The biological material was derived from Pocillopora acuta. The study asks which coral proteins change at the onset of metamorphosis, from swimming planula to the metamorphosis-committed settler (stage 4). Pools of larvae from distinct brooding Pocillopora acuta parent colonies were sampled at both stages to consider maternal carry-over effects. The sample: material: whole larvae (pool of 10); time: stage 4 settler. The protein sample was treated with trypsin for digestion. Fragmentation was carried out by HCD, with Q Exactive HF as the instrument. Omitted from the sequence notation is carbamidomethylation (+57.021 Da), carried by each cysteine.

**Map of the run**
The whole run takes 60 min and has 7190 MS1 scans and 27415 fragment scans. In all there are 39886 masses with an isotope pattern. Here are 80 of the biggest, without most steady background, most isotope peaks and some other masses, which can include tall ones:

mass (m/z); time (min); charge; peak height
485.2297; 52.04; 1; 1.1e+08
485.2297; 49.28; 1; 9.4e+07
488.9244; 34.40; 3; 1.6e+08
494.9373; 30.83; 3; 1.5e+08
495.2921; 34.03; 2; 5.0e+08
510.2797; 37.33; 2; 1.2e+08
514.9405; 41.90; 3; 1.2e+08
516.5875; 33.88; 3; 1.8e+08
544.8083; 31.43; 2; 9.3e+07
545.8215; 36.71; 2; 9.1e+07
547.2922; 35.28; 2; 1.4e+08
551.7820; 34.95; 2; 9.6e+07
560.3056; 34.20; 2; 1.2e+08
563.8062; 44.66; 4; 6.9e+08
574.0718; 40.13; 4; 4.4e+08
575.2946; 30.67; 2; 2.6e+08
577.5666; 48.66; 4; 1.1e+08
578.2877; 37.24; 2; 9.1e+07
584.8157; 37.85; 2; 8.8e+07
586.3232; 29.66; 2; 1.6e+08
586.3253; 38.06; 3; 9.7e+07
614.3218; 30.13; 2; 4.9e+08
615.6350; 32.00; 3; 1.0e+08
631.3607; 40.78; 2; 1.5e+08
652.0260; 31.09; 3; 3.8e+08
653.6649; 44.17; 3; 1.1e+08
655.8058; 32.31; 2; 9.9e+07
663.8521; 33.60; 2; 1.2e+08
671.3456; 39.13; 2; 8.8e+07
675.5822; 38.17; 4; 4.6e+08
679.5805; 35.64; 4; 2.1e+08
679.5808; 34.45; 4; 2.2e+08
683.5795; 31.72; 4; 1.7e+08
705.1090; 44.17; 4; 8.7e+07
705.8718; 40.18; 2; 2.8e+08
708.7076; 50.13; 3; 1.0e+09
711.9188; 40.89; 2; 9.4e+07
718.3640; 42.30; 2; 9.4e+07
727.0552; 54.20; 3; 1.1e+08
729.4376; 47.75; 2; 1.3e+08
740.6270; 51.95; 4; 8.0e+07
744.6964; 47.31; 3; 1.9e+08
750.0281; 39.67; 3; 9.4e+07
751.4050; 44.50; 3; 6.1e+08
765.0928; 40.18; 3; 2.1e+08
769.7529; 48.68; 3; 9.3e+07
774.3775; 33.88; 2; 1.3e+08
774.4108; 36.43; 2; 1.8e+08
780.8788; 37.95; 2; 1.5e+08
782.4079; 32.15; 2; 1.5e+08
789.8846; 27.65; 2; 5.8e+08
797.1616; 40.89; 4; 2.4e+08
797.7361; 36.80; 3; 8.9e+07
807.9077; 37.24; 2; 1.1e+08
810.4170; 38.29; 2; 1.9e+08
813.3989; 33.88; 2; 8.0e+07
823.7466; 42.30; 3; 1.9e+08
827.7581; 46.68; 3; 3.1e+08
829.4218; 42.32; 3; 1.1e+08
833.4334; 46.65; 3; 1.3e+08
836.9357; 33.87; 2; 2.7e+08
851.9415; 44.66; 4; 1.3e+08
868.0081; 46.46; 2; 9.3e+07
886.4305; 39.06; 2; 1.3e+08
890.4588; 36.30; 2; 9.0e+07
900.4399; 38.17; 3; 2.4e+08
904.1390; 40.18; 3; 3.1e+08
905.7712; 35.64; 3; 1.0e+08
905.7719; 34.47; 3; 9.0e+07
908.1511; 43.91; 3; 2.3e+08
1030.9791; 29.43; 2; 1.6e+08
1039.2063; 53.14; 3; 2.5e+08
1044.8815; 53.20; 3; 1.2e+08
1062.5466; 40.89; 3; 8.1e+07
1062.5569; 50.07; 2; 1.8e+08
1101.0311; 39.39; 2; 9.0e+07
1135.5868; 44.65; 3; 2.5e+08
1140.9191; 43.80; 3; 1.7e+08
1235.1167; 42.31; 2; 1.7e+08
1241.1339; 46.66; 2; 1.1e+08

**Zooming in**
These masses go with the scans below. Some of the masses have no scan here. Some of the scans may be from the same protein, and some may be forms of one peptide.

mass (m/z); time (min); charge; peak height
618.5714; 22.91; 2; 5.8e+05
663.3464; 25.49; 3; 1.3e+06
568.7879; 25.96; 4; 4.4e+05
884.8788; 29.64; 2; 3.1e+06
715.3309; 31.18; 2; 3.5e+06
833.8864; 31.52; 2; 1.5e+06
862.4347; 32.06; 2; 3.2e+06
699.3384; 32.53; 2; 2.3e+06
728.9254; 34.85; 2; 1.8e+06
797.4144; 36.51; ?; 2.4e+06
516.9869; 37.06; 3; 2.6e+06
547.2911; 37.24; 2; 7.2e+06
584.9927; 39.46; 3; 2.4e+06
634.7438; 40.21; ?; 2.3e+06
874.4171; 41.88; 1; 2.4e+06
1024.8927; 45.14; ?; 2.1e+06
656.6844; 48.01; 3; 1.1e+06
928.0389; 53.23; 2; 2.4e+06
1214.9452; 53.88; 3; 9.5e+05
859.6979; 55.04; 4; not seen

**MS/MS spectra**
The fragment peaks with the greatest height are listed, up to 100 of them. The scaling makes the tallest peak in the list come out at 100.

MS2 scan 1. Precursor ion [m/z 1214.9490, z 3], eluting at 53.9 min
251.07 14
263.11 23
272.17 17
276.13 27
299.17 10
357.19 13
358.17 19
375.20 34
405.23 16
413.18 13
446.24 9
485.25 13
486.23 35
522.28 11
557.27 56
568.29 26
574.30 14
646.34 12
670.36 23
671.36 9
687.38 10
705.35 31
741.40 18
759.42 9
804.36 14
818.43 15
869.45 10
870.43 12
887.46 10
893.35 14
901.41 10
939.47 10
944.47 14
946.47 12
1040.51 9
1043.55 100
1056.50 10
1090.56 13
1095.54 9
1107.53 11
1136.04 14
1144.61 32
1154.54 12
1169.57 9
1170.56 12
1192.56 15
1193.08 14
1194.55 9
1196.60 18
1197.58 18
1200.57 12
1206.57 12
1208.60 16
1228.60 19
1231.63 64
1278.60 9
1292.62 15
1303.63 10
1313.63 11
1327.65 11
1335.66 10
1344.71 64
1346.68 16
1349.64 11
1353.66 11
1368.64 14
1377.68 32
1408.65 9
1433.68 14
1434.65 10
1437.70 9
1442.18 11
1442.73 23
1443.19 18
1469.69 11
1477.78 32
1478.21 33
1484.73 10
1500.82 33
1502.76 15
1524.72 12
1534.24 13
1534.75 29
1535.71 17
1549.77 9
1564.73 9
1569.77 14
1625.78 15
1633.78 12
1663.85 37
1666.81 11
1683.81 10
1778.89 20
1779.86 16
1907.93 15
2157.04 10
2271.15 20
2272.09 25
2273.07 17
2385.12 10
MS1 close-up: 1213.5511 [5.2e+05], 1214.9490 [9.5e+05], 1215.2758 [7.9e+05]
Marked peaks: 405.23 (y3), 568.29 (y4), 705.35 (y5), 818.43 (y6), 1043.55 (y8), 522.28 (y8 2+), 1144.61 (y9), 1231.63 (y10), 1344.71 (y11), 1500.82 (y13), 1663.85 (y14), 1778.89 (y15), 2157.04 (y18), 1107.53 (y19 2+), 1136.04 (y20 2+), 1292.62 (y23 2+), 1377.68 (y25 2+), 1442.18 (y26 2+), 1534.24 (y28 2+), 1569.77 (y29 2+), 276.13 (b2), 375.20 (b3), 574.30 (b5), 687.38 (b6), 887.46 (b8), 944.47 (b9), 1433.68 (y26-NH3 2+), 357.19 (b3-H2O), 358.17 (b3-NH3), 485.25 (b4-H2O), 486.23 (b4-NH3), 557.27 (b5-NH3), 670.36 (b6-NH3), 741.40 (b7-NH3), 869.45 (b8-H2O), 870.43 (b8-NH3), 1169.57 (b11-NH3), 1208.60 (prec-NH3 3+), 299.17 (int VQA), 446.24 (int FVQA), 1534.75 (y28 2+ isotope)
Candidates:
#1 QFVQALAEGIEALGGSYQDYGVLSTPQLHYMVR isolated at M+2, confident, 98%
Source protein: a variant or close relative of Phosphoacetylglucosamine mutase (PMEA_00010693, A0AAU9VSI4, Pocillopora meandrina)

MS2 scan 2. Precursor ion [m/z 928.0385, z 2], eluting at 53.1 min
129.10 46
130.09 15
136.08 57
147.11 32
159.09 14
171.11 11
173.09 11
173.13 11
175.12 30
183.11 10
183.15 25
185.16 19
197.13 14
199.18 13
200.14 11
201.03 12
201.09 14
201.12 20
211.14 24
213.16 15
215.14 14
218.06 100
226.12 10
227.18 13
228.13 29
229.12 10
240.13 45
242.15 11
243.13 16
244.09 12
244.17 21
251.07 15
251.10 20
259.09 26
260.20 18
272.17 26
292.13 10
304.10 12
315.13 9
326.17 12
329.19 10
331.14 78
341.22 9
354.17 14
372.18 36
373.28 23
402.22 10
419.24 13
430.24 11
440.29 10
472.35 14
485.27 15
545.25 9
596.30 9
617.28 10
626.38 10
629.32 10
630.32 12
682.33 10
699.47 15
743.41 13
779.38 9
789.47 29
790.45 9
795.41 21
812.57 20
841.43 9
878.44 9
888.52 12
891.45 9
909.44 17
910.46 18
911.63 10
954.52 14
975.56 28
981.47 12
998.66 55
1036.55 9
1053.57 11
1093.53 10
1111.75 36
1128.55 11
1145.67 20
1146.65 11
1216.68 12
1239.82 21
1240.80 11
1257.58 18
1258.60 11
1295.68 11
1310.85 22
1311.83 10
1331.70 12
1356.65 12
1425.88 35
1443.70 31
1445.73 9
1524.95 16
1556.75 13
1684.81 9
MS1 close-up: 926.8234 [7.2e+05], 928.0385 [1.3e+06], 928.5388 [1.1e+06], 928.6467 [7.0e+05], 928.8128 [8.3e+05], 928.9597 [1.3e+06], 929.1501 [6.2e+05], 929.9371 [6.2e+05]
Marked peaks: 147.11 (y1), 260.20 (y2), 373.28 (y3), 472.35 (y4), 699.47 (y6), 812.57 (y7), 911.63 (y8), 998.66 (y9), 1111.75 (y10), 1239.82 (y11), 1310.85 (y12), 1425.88 (y13), 1524.95 (y14), 218.06 (b2), 331.14 (b3), 545.25 (b5), 129.10 (y1-H2O), 130.09 (y1-NH3), 315.13 (int DAQ), 341.22 (int LNL), 440.29 (int VLNL)
Candidates:
#1 GCIVDAQLSVLNLVIIK, confident, 99%
Source protein: 40S ribosomal protein S6 (pdam_00000797, A0A3M6TVB7, Pocillopora damicornis)

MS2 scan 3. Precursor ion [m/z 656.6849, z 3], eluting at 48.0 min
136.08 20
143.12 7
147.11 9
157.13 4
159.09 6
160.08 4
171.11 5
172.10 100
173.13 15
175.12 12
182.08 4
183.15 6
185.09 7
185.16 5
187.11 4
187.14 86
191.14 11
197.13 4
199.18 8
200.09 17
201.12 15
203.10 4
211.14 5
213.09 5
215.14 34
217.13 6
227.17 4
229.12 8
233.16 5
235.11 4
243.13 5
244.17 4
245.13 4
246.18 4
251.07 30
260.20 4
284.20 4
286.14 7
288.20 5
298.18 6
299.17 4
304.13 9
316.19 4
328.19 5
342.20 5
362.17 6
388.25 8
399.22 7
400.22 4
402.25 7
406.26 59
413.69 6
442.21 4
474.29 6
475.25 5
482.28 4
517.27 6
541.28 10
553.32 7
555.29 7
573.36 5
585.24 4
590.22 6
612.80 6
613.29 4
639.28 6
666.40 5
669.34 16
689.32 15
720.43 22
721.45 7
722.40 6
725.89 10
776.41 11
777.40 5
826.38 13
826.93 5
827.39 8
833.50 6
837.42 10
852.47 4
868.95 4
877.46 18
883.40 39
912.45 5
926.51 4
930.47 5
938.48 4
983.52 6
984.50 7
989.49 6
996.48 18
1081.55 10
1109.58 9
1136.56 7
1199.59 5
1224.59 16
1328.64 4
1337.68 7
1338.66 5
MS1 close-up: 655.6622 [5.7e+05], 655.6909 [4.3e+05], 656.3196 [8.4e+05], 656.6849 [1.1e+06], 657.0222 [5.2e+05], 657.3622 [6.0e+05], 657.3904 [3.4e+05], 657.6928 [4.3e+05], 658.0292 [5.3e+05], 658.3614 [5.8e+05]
Marked peaks: 175.12 (y1), 288.20 (y2), 402.25 (y3), 517.27 (y4), 689.32 (y6), 826.38 (y7), 413.69 (y7 2+), 883.40 (y8), 442.21 (y8 2+), 996.48 (y9), 1109.58 (y10), 555.29 (y10 2+), 1224.59 (y11), 612.80 (y11 2+), 1337.68 (y12), 669.34 (y12 2+), 725.89 (y13 2+), 776.41 (y14 2+), 826.93 (y15 2+), 877.46 (y16 2+), 215.14 (b2), 316.19 (b3), 868.95 (y16-NH3 2+), 197.13 (b2-H2O), 298.18 (b3-H2O), 399.22 (b4-H2O), 187.14 (a2), 284.20 (int LLG), 342.20 (int LLD)
Candidates:
#1 TLTTTLLDLLGHGDDNIR, confident, 99%
Source protein: TOG domain-containing protein (PMEA_00025148, A0AAU9XMV5, Pocillopora meandrina)

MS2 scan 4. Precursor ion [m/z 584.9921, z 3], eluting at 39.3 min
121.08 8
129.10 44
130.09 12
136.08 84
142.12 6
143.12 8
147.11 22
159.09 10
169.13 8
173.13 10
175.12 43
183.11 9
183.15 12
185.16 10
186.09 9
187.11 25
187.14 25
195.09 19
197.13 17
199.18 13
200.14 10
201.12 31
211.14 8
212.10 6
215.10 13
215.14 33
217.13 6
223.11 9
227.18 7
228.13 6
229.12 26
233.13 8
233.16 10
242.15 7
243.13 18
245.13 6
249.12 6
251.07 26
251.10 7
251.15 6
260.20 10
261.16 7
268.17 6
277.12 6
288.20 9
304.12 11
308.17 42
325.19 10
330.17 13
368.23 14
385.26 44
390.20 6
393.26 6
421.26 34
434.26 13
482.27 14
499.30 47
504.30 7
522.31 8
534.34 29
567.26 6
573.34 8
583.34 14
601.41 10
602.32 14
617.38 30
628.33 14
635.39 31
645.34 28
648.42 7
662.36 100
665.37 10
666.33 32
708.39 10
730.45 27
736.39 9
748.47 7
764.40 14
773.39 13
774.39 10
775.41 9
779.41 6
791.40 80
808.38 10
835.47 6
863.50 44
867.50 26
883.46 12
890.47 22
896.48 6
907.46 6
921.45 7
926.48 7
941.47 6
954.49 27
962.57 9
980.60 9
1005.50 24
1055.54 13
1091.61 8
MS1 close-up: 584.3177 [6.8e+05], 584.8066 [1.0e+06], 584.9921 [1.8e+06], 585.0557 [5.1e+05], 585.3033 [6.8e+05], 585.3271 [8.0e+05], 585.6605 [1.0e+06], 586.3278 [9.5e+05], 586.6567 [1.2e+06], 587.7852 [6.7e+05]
Marked peaks: 175.12 (y1), 288.20 (y2), 385.26 (y3), 499.30 (y4), 662.36 (y5), 791.40 (y6), 890.47 (y7), 1005.50 (y8), 195.09 (b2), 308.17 (b3), 421.26 (b4), 534.34 (b5), 635.39 (b6), 748.47 (b7), 863.50 (b8), 962.57 (b9), 1091.61 (b10), 368.23 (y3-NH3), 482.27 (y4-NH3), 645.34 (y5-NH3), 773.39 (y6-H2O), 774.39 (y6-NH3), 617.38 (b6-H2O), 393.26 (a4), 183.15 (int PI-CO), 187.11 (int DV-CO), 187.14 (int LT-CO), 197.13 (int LT-H2O), 199.18 (int LI-CO), 201.12 (int LD-CO), 211.14 (int PI), 212.10 (int NP), 215.10 (int DV), 215.14 (int LT), 227.18 (int LI), 229.12 (int LD), 251.15 (int HL), 325.19 (int NPI), 330.17 (int TLD), 136.08 (immonium Y)
Candidates:
#1 GHLILTLDVEYNPIR, confident, 99%
Source protein: C2 domain-containing protein (pdam_00010401, A0A3M6UR25, Pocillopora damicornis)

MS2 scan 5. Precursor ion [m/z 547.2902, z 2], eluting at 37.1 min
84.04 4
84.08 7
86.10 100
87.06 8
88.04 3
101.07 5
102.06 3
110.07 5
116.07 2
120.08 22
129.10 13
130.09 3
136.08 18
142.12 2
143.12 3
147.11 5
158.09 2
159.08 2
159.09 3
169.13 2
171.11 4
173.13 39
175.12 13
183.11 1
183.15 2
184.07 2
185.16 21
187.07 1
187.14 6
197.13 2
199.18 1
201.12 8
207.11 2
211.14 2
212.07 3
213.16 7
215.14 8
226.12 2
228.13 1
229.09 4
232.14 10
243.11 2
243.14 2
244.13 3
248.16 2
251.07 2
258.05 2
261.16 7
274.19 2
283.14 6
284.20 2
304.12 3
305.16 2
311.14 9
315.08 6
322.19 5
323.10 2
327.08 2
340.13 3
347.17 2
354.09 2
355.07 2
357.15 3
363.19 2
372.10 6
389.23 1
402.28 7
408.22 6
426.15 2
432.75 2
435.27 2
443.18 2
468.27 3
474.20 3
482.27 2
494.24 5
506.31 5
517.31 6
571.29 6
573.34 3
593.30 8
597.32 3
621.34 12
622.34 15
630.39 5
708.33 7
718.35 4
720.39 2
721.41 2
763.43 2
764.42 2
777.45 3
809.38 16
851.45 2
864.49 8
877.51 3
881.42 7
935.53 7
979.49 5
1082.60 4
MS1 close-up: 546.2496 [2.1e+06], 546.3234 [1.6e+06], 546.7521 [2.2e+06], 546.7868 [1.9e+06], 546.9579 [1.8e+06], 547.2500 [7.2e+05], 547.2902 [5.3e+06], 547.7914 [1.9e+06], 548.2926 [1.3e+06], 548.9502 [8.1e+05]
Marked peaks: 147.11 (y1), 261.16 (y2), 408.22 (y3), 571.29 (y4), 718.35 (y5), 881.42 (y6), 213.16 (b2), 129.10 (y1-H2O), 130.09 (y1-NH3), 244.13 (y2-NH3), 185.16 (a2), 474.20 (int YFY), 84.08 (immonium K-NH3), 86.10 (immonium L/I), 87.06 (immonium N), 120.08 (immonium F), 136.08 (immonium Y)
Candidates:
#1 VLYFYFNK, confident, 99%
Source protein: Phosphoacetylglucosamine mutase (PMEA_00010693, A0AAU9VSI4, Pocillopora meandrina)
Further peaks fit a co-eluting peptide: SLNNQFASFIDKVR, 3+, precursor 546.96. Ions: 175.12 (y1), 201.12 (b2), 274.19 (y2), 402.28 (y3), 517.31 (y4), 630.39 (y5), 864.49 (y7), 935.53 (y8), 1082.60 (y9)

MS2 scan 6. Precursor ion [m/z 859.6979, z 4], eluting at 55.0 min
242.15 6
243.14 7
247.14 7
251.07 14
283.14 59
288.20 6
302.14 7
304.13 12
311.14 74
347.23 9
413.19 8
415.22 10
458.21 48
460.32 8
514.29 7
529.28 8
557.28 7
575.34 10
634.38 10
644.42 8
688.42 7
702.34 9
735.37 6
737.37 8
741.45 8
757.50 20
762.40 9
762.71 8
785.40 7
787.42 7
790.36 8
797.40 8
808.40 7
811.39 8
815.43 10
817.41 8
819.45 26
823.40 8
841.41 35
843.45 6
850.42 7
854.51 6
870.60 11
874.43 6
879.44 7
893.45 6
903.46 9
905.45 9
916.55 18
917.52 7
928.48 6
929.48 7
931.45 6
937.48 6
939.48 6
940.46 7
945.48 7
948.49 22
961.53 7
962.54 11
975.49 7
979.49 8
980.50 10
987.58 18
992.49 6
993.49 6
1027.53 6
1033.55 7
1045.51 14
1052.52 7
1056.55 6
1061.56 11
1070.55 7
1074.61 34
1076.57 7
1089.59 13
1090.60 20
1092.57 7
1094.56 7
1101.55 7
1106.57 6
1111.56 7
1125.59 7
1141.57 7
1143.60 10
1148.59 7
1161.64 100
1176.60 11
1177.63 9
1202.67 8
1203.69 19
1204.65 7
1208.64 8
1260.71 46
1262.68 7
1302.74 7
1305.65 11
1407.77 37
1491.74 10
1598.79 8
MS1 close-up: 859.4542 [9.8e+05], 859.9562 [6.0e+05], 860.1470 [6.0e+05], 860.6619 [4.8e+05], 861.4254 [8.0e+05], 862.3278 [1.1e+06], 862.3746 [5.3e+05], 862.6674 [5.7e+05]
Marked peaks: 288.20 (y2), 819.45 (y7), 948.49 (y8), 1176.60 (y10), 1305.65 (y11), 1491.74 (y13), 741.45 (b8), 737.37 (y13-H2O 2+)
Candidates:
#1 LITGAITALLAM(+15.99)EGDQNTISVEDLEGQFQAIR isolated at M+2, fairly confident, 85%
#2 anything else, doubtful, 15%
Source protein: Uncharacterized protein (pdam_00022866, A0A3M6TA65, Pocillopora damicornis)

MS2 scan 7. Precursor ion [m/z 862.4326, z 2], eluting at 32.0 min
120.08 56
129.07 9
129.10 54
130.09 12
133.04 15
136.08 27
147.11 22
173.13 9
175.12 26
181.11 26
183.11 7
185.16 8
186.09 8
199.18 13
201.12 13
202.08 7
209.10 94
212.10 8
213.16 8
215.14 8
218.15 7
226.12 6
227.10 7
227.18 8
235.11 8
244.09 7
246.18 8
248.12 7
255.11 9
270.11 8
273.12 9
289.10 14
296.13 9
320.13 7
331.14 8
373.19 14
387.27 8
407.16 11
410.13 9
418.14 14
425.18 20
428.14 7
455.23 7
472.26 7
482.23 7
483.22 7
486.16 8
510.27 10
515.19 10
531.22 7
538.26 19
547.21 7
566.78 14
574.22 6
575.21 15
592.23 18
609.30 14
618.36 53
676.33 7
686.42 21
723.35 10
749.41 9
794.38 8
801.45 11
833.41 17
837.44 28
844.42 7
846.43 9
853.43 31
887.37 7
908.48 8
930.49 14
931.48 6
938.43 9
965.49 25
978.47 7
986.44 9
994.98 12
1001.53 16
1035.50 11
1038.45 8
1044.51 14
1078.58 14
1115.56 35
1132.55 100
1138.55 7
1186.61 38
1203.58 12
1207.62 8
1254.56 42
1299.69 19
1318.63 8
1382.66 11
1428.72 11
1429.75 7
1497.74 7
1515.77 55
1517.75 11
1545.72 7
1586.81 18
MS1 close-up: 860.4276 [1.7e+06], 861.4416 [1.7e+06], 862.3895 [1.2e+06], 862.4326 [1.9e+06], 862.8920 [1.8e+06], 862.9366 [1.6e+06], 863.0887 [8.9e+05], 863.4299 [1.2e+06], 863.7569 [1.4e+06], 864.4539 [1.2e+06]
Marked peaks: 175.12 (y1), 387.27 (y3), 686.42 (y6), 801.45 (y7), 930.49 (y8), 1001.53 (y9), 1115.56 (y10), 1186.61 (y11), 1299.69 (y12), 1428.72 (y13), 1515.77 (y14), 1586.81 (y15), 209.10 (b2), 296.13 (b3), 425.18 (b4), 538.26 (b5), 609.30 (b6), 723.35 (b7), 794.38 (b8), 1038.45 (b10), 1497.74 (y14-H2O), 407.16 (b4-H2O), 181.11 (a2), 853.43 (prec-H2O 2+)
Candidates:
#1 HASELANAEDVAEVLR, confident, 99%
Source protein: Phosphoacetylglucosamine mutase (PMEA_00010693, A0AAU9VSI4, Pocillopora meandrina)
Further peaks fit a co-eluting peptide: GDFSNAPGDNMPFQVK, 2+, precursor 862.39. Ions: 147.11 (y1), 246.18 (y2), 320.13 (b3), 618.36 (y5), 978.47 (y8), 1035.50 (y9), 1132.55 (y10), 1203.58 (y11)

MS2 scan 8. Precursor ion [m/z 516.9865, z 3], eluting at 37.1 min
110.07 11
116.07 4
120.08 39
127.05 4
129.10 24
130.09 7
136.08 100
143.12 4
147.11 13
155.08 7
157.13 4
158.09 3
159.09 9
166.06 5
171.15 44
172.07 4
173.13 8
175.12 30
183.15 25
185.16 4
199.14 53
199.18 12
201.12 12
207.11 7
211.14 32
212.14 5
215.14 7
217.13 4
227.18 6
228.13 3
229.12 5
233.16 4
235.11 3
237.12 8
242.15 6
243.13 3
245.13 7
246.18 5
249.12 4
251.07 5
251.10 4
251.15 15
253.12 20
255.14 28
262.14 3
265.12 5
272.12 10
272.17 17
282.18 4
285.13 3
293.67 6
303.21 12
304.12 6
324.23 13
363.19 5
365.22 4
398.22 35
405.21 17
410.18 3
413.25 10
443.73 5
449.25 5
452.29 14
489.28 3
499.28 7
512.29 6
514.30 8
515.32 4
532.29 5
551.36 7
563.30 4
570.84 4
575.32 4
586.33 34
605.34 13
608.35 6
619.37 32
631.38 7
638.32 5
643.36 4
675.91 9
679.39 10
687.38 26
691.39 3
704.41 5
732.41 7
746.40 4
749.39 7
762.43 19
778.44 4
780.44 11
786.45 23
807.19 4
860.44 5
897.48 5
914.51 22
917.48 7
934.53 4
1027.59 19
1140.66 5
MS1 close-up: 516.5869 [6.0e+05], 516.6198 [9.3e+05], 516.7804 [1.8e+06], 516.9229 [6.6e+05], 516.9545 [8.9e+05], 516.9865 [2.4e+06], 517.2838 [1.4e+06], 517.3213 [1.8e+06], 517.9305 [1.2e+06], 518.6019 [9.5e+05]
Marked peaks: 175.12 (y1), 303.21 (y2), 489.28 (y4), 586.33 (y5), 293.67 (y5 2+), 687.38 (y6), 786.45 (y7), 914.51 (y8), 1027.59 (y9), 514.30 (y9 2+), 1140.66 (y10), 570.84 (y10 2+), 619.37 (y11 2+), 413.25 (y11 3+), 675.91 (y12 2+), 199.14 (b2), 158.09 (y1-NH3), 897.48 (y8-NH3), 171.15 (a2), 324.23 (int IPL), 452.29 (int PLLQ), 551.36 (int PLLQV)
Candidates:
#1 VVIPLLQVTPGEKR, confident, 99%
Source protein: C2 domain-containing protein (pdam_00010401, A0A3M6UR25, Pocillopora damicornis)

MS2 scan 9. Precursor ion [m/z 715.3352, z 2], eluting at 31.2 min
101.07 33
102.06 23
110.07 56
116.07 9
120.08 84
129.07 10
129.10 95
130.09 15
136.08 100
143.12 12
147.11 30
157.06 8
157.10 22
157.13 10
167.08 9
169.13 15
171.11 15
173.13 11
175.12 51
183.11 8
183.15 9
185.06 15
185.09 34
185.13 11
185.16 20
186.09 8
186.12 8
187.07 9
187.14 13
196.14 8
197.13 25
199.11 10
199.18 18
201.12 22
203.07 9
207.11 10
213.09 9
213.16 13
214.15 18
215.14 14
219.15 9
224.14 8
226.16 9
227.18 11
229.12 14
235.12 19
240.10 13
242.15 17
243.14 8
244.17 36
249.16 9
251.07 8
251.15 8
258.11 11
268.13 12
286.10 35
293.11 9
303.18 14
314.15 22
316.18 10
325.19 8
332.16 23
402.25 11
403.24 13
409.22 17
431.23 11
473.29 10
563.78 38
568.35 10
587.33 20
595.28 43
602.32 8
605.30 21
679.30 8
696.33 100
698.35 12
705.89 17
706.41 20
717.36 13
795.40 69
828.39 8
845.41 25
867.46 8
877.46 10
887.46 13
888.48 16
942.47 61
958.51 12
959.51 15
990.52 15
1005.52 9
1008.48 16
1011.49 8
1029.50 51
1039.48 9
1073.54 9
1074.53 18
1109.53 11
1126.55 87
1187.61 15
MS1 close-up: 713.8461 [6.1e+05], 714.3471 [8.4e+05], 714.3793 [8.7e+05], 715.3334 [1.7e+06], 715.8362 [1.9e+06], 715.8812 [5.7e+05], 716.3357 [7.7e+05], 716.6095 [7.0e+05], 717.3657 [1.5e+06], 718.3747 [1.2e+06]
Marked peaks: 175.12 (y1), 409.22 (y3), 595.28 (y5), 696.33 (y6), 795.40 (y7), 942.47 (y8), 1029.50 (y9), 1126.55 (y10), 563.78 (y10 2+), 203.07 (b2), 1011.49 (y9-H2O), 1109.53 (y10-NH3), 605.30 (y11-H2O 2+), 185.06 (b2-H2O), 286.10 (b3-H2O), 314.15 (int PSF-H2O), 332.16 (int PSF), 431.23 (int PSFV), 102.06 (immonium E), 120.08 (immonium F)
Candidates:
#1 DSTPSFVTGEFSR, confident, 99%
Source protein: Cytochrome b5 heme-binding domain-containing protein (pdam_00013264, A0A3M6TIS5, Pocillopora damicornis)

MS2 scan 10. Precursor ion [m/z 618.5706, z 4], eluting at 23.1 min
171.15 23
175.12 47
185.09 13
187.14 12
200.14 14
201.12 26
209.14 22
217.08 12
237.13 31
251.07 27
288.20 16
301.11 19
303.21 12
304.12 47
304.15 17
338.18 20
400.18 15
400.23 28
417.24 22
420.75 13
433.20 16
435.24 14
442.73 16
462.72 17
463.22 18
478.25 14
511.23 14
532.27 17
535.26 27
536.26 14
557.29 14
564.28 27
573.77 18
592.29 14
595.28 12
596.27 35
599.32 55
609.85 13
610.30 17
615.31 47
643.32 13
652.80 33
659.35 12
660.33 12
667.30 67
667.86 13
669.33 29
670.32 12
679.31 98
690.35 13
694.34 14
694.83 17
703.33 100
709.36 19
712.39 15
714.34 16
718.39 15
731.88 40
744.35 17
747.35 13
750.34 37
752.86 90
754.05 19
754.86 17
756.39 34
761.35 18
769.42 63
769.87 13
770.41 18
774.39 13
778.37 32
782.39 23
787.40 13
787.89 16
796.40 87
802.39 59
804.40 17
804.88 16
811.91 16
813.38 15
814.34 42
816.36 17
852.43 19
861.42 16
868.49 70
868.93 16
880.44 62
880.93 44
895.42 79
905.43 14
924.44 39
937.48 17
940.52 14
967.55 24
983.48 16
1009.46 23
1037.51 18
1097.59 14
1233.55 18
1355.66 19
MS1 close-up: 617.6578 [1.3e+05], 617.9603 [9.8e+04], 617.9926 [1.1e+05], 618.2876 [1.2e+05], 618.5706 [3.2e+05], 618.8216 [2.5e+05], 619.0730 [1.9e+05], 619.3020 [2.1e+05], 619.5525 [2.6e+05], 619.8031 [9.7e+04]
Marked peaks: 417.24 (y4), 532.27 (y5), 669.33 (y6), 895.42 (y8), 1009.46 (y9), 573.77 (y10 2+), 1233.55 (y11), 652.80 (y12 2+), 703.33 (y13 2+), 752.86 (y14 2+), 802.39 (y15 2+), 535.26 (y15 3+), 880.44 (y17 2+), 200.14 (b2), 599.32 (b6), 712.39 (b7), 769.42 (b8), 868.49 (b9), 967.55 (b10), 694.83 (y13-NH3 2+), 744.35 (y14-NH3 2+), 301.11 (int N(+0.98)GQ), 400.18 (int N(+0.98)GQV)
Candidates:
#1 AKN(+0.98)GQVIGVVVTASHNPEHDNGVK, leaning, 75%
#2 AKNGQ(+0.98)VIGVVVTASHNPEHDNGVK, doubtful, 15%
The peaks do not settle the modification site.
Source protein: Phosphoacetylglucosamine mutase (PMEA_00010693, A0AAU9VSI4, Pocillopora meandrina)

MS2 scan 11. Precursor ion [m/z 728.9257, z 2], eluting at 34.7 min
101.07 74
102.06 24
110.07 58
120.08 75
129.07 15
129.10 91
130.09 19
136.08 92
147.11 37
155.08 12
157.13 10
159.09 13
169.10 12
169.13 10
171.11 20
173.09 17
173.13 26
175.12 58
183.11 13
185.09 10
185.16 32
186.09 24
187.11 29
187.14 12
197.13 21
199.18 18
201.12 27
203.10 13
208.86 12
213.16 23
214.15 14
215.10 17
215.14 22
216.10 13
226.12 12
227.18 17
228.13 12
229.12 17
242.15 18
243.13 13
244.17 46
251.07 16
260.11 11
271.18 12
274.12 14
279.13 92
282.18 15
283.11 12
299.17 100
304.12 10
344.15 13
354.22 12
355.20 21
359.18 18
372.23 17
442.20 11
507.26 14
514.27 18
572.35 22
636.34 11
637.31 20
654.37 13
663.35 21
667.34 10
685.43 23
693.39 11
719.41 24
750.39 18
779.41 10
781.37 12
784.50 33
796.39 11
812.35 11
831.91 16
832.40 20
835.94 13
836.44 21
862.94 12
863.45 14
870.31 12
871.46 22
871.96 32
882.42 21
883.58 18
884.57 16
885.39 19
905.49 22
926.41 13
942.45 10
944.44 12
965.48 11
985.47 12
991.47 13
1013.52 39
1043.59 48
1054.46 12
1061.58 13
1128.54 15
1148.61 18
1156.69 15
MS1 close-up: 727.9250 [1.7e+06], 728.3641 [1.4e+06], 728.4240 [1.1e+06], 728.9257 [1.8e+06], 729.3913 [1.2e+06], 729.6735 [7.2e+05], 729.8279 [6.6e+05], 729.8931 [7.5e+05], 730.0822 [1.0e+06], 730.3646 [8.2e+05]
Marked peaks: 147.11 (y1), 244.17 (y2), 372.23 (y3), 572.35 (y5), 685.43 (y6), 784.50 (y7), 1043.59 (y9), 1156.69 (y10), 171.11 (b2), 299.17 (b3), 129.10 (y1-H2O), 130.09 (y1-NH3), 354.22 (y3-H2O), 355.20 (y3-NH3), 271.18 (a3), 719.41 (prec-NH3 2+), 101.07 (immonium Q)
Candidates:
#1 LGQICVVITVQPK isolated at M+2, confident, 99%
Source protein: C2 domain-containing protein (pdam_00010401, A0A3M6UR25, Pocillopora damicornis)

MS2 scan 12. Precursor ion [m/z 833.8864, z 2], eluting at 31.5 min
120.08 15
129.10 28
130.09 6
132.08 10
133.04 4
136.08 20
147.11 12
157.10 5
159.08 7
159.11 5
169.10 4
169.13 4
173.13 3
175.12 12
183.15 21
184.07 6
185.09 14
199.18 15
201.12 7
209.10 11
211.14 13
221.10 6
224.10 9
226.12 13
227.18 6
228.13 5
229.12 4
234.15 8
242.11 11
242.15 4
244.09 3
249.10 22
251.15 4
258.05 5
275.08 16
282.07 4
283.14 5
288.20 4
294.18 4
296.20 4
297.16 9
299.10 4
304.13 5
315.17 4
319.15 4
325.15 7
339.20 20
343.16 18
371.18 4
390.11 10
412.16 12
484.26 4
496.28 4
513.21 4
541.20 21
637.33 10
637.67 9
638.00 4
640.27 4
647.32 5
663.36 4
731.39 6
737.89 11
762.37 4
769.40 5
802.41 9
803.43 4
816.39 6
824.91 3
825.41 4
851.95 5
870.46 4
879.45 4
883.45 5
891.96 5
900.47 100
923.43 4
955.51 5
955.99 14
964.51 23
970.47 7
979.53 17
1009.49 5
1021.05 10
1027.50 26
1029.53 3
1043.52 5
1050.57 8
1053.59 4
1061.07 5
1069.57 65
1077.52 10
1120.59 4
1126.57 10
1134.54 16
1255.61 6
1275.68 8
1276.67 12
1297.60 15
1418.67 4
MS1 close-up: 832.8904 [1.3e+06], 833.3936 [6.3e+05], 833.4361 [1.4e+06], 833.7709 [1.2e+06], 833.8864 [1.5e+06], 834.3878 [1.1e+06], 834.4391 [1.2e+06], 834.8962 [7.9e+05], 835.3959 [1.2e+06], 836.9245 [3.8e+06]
Marked peaks: 175.12 (y1), 663.36 (y6), 883.45 (y8), 970.47 (y9), 1027.50 (y10), 1126.57 (y11), 1255.61 (y12), 1418.67 (y13), 249.10 (b2), 412.16 (b3), 541.20 (b4), 640.27 (b5), 1009.49 (y10-H2O), 221.10 (a2), 513.21 (a4), 120.08 (immonium F), 136.08 (immonium Y)
Candidates:
#1 (-17.03)-QHYEVGSGYNVFAGR, confident, 99%
Source protein: Cytochrome b5 heme-binding domain-containing protein (pdam_00013264, A0A3M6TIS5, Pocillopora damicornis)

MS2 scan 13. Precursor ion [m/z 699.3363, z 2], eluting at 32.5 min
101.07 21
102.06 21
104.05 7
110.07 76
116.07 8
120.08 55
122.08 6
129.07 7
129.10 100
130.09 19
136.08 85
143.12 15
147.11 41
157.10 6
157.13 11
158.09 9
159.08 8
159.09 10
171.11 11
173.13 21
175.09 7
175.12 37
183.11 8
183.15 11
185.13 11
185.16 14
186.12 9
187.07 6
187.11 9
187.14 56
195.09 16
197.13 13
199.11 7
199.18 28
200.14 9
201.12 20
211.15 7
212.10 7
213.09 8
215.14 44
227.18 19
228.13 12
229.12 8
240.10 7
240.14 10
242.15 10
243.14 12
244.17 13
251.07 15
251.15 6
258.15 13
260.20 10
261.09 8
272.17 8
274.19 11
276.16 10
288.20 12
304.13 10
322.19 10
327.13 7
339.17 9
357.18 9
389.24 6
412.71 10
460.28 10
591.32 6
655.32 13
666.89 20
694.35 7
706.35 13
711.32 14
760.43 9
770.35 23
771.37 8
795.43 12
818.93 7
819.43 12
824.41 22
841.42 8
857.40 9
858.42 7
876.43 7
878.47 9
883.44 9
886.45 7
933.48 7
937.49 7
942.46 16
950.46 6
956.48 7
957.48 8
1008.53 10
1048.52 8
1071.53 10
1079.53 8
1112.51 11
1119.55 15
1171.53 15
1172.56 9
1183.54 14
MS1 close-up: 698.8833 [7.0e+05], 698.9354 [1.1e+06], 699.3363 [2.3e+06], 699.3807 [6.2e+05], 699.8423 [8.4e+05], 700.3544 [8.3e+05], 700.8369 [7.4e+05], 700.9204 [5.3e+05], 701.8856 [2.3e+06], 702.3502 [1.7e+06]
Marked peaks: 175.12 (y1), 322.19 (y2), 655.32 (y5), 770.35 (y6), 883.44 (y7), 1112.51 (y9), 1183.54 (y10), 215.14 (b2), 158.09 (y1-NH3), 706.35 (y6-CH4SO), 819.43 (y7-CH4SO), 933.48 (y8-CH4SO), 197.13 (b2-H2O), 187.14 (a2), 104.05 (immonium M), 120.08 (immonium F)
Candidates:
#1 TLADNLDSVM(+15.99)FR, fairly confident, 90%
Source protein: Phosphoacetylglucosamine mutase (PMEA_00010693, A0AAU9VSI4, Pocillopora meandrina)

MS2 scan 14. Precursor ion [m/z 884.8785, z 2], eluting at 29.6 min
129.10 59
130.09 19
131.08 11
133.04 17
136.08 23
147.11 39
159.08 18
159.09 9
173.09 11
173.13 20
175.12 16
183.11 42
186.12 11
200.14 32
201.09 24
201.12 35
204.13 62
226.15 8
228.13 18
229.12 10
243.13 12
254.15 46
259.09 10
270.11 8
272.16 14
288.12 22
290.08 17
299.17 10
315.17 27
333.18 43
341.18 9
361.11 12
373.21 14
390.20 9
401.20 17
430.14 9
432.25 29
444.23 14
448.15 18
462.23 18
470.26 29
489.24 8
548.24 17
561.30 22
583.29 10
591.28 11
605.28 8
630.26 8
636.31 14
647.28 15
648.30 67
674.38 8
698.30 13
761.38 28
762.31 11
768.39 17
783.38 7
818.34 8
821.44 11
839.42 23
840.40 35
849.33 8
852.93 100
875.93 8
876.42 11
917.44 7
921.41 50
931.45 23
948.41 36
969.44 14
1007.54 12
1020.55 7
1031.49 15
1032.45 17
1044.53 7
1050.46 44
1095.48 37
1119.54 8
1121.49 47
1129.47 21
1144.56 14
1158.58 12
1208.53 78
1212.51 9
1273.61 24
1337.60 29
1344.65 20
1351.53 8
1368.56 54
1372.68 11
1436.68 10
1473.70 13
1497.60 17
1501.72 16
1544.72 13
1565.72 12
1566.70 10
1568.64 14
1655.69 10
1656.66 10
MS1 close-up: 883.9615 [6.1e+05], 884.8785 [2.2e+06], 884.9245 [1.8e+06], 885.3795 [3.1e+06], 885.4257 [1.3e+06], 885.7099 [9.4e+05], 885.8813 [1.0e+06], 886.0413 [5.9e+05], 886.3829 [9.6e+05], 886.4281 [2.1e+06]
Marked peaks: 147.11 (y1), 462.23 (y3), 591.28 (y4), 648.30 (y5), 761.38 (y6), 921.41 (y7), 1050.46 (y8), 1121.49 (y9), 1208.53 (y10), 1368.56 (y11), 1497.60 (y12), 1568.64 (y13), 1655.69 (y14), 201.12 (b2), 272.16 (b3), 401.20 (b4), 129.10 (y1-H2O), 130.09 (y1-NH3), 444.23 (y3-H2O), 1032.45 (y8-H2O), 1351.53 (y11-NH3), 183.11 (b2-H2O), 254.15 (b3-H2O), 630.26 (b6-H2O), 173.13 (a2), 373.21 (a4), 270.11 (int SAE-H2O), 288.12 (int SAE), 448.15 (int SAEC), 133.04 (immonium C(cam)), 159.09 (immonium W)
Candidates:
#1 ISAECSAECLGEEWK, confident, 99%
Source protein: 40S ribosomal protein S6 (pdam_00000797, A0A3M6TVB7, Pocillopora damicornis)
Further peaks fit a co-eluting peptide: M(+15.99)REVDDSVFIEVEGK, 2+, precursor 884.92. Ions: 204.13 (y2), 432.25 (y4), 647.28 (b5), 762.31 (b6), 821.44 (y7), 948.41 (b8), 1007.54 (y9), 1095.48 (b9), 1337.60 (b11), 1436.68 (b12), 1565.72 (b13)

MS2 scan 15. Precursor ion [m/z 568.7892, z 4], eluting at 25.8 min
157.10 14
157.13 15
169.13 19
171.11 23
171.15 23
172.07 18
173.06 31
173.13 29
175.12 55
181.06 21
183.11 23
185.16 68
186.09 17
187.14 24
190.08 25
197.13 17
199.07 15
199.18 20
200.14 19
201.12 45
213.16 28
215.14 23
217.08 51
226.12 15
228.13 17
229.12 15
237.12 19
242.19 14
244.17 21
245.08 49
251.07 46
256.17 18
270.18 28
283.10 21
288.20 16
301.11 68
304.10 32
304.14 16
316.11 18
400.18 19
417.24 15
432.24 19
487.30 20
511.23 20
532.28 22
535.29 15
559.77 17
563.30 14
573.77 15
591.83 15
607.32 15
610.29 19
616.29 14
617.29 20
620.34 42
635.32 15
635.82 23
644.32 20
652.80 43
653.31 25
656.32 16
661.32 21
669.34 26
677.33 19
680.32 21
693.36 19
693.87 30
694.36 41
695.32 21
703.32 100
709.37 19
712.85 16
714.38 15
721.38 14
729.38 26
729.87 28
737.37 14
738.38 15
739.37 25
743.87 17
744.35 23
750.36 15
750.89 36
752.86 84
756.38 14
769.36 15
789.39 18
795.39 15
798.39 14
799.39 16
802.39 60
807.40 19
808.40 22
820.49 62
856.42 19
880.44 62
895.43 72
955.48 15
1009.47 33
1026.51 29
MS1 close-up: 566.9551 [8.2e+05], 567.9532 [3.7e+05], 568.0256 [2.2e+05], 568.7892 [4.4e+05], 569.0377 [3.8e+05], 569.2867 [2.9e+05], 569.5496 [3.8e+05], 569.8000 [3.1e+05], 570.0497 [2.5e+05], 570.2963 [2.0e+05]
Marked peaks: 417.24 (y4), 532.28 (y5), 669.34 (y6), 798.39 (y7), 895.43 (y8), 1009.47 (y9), 573.77 (y10 2+), 617.29 (y11 2+), 652.80 (y12 2+), 703.32 (y13 2+), 752.86 (y14 2+), 802.39 (y15 2+), 880.44 (y17 2+), 173.06 (b2), 301.11 (b3), 400.18 (b4), 744.35 (y14-NH3 2+), 283.10 (b3-H2O), 729.38 (b15-NH3 2+), 256.17 (int GVV), 270.18 (int VIG), 729.87 (b15-NH3 2+ isotope)
Candidates:
#1 N(+0.98)GQVIGVVVTASHNPEHDNGVK, leaning, 65%
#2 NGQ(+0.98)VIGVVVTASHNPEHDNGVK, doubtful, 30%
The peaks do not settle the modification site.
Source protein: Phosphoacetylglucosamine mutase (PMEA_00010693, A0AAU9VSI4, Pocillopora meandrina)

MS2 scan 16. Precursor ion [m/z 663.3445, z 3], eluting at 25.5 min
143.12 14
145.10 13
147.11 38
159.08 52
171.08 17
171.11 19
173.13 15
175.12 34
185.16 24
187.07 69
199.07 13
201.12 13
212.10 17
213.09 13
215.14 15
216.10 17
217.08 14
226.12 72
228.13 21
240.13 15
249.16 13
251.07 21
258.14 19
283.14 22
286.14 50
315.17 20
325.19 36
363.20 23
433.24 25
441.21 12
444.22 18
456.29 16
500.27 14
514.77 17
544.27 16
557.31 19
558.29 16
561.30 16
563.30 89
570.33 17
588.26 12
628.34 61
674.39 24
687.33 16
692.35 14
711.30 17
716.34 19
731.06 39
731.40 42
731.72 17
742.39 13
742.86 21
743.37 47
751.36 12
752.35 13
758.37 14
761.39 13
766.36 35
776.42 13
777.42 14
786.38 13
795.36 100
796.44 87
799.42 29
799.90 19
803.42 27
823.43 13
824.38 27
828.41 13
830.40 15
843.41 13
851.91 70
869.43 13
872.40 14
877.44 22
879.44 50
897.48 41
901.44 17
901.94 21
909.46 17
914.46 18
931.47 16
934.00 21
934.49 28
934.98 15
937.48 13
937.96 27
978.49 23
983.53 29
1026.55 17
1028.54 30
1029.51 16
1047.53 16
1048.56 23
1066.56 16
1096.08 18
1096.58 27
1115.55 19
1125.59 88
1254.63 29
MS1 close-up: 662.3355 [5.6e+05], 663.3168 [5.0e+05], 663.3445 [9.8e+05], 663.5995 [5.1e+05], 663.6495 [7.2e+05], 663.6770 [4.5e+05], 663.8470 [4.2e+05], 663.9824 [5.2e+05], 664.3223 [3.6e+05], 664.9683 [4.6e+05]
Marked peaks: 175.12 (y1), 456.29 (y4), 570.33 (y5), 796.44 (y7), 897.48 (y8), 692.35 (y12 2+), 742.86 (y13 2+), 799.42 (y14 2+), 909.46 (y16 2+), 937.96 (y17 2+), 171.11 (b2), 228.13 (b3), 561.30 (y10-H2O 2+), 143.12 (a2)
Candidates:
#1 LGGYLTDENKTPENPAIR, fairly confident, 90%
Source protein: Uncharacterized protein (pdam_00022866, A0A3M6TA65, Pocillopora damicornis)

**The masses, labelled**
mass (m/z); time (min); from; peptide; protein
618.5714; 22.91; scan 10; AKN(+0.98)GQVIGVVVTASHNPEHDNGVK (site uncertain); Phosphoacetylglucosamine mutase (A0AAU9VSI4)
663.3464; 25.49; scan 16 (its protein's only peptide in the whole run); LGGYLTDENKTPENPAIR; Uncharacterized protein (A0A3M6TA65) (rests on one peptide)
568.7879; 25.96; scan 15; N(+0.98)GQVIGVVVTASHNPEHDNGVK (site uncertain); Phosphoacetylglucosamine mutase (A0AAU9VSI4)
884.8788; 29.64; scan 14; ISAECSAECLGEEWK; 40S ribosomal protein S6 (A0A3M6TVB7)
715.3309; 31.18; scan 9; DSTPSFVTGEFSR; Cytochrome b5 heme-binding domain-containing protein (A0A3M6TIS5)
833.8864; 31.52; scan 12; (-17.03)-QHYEVGSGYNVFAGR; Cytochrome b5 heme-binding domain-containing protein (A0A3M6TIS5)
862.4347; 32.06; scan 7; HASELANAEDVAEVLR; Phosphoacetylglucosamine mutase (A0AAU9VSI4)
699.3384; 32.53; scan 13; TLADNLDSVM(+15.99)FR; Phosphoacetylglucosamine mutase (A0AAU9VSI4)
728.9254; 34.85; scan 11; LGQICVVITVQPK isolated at M+2; C2 domain-containing protein (A0A3M6UR25)
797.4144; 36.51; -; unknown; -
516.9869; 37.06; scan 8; VVIPLLQVTPGEKR; C2 domain-containing protein (A0A3M6UR25)
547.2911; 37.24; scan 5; VLYFYFNK; Phosphoacetylglucosamine mutase (A0AAU9VSI4)
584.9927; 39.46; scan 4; GHLILTLDVEYNPIR; C2 domain-containing protein (A0A3M6UR25)
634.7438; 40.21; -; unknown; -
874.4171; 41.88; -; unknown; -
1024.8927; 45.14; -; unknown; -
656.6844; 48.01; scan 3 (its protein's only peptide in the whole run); TLTTTLLDLLGHGDDNIR; TOG domain-containing protein (A0AAU9XMV5) (rests on one peptide)
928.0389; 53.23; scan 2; GCIVDAQLSVLNLVIIK; 40S ribosomal protein S6 (A0A3M6TVB7)
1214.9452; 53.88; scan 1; QFVQALAEGIEALGGSYQDYGVLSTPQLHYMVR isolated at M+2; a variant or close relative of Phosphoacetylglucosamine mutase (A0AAU9VSI4)
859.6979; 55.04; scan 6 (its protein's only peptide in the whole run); LITGAITALLAM(+15.99)EGDQNTISVEDLEGQFQAIR isolated at M+2; Uncharacterized protein (A0A3M6TA65) (rests on one peptide)

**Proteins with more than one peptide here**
- Scans 1, 5, 7, 10, 13 and 15: 6 peptides of Phosphoacetylglucosamine mutase (PMEA_00010693, A0AAU9VSI4, Pocillopora meandrina) or of its close relatives.
- Scans 2 and 14: 2 peptides of 40S ribosomal protein S6 (pdam_00000797, A0A3M6TVB7, Pocillopora damicornis). These scans cover residues 56-70 and 123-139 of its 270 residues.
- Scans 4, 8 and 11: 3 peptides of C2 domain-containing protein (pdam_00010401, A0A3M6UR25, Pocillopora damicornis). These scans cover residues 249-261, 529-542 and 557-571 of its 822 residues.
- Scans 6 and 16: 2 peptides of Uncharacterized protein (pdam_00022866, A0A3M6TA65, Pocillopora damicornis). These scans cover residues 395-426 and 1539-1556 of its 2189 residues.
- Scans 9 and 12: 2 peptides of Cytochrome b5 heme-binding domain-containing protein (pdam_00013264, A0A3M6TIS5, Pocillopora damicornis). These scans cover residues 130-157 of its 316 residues.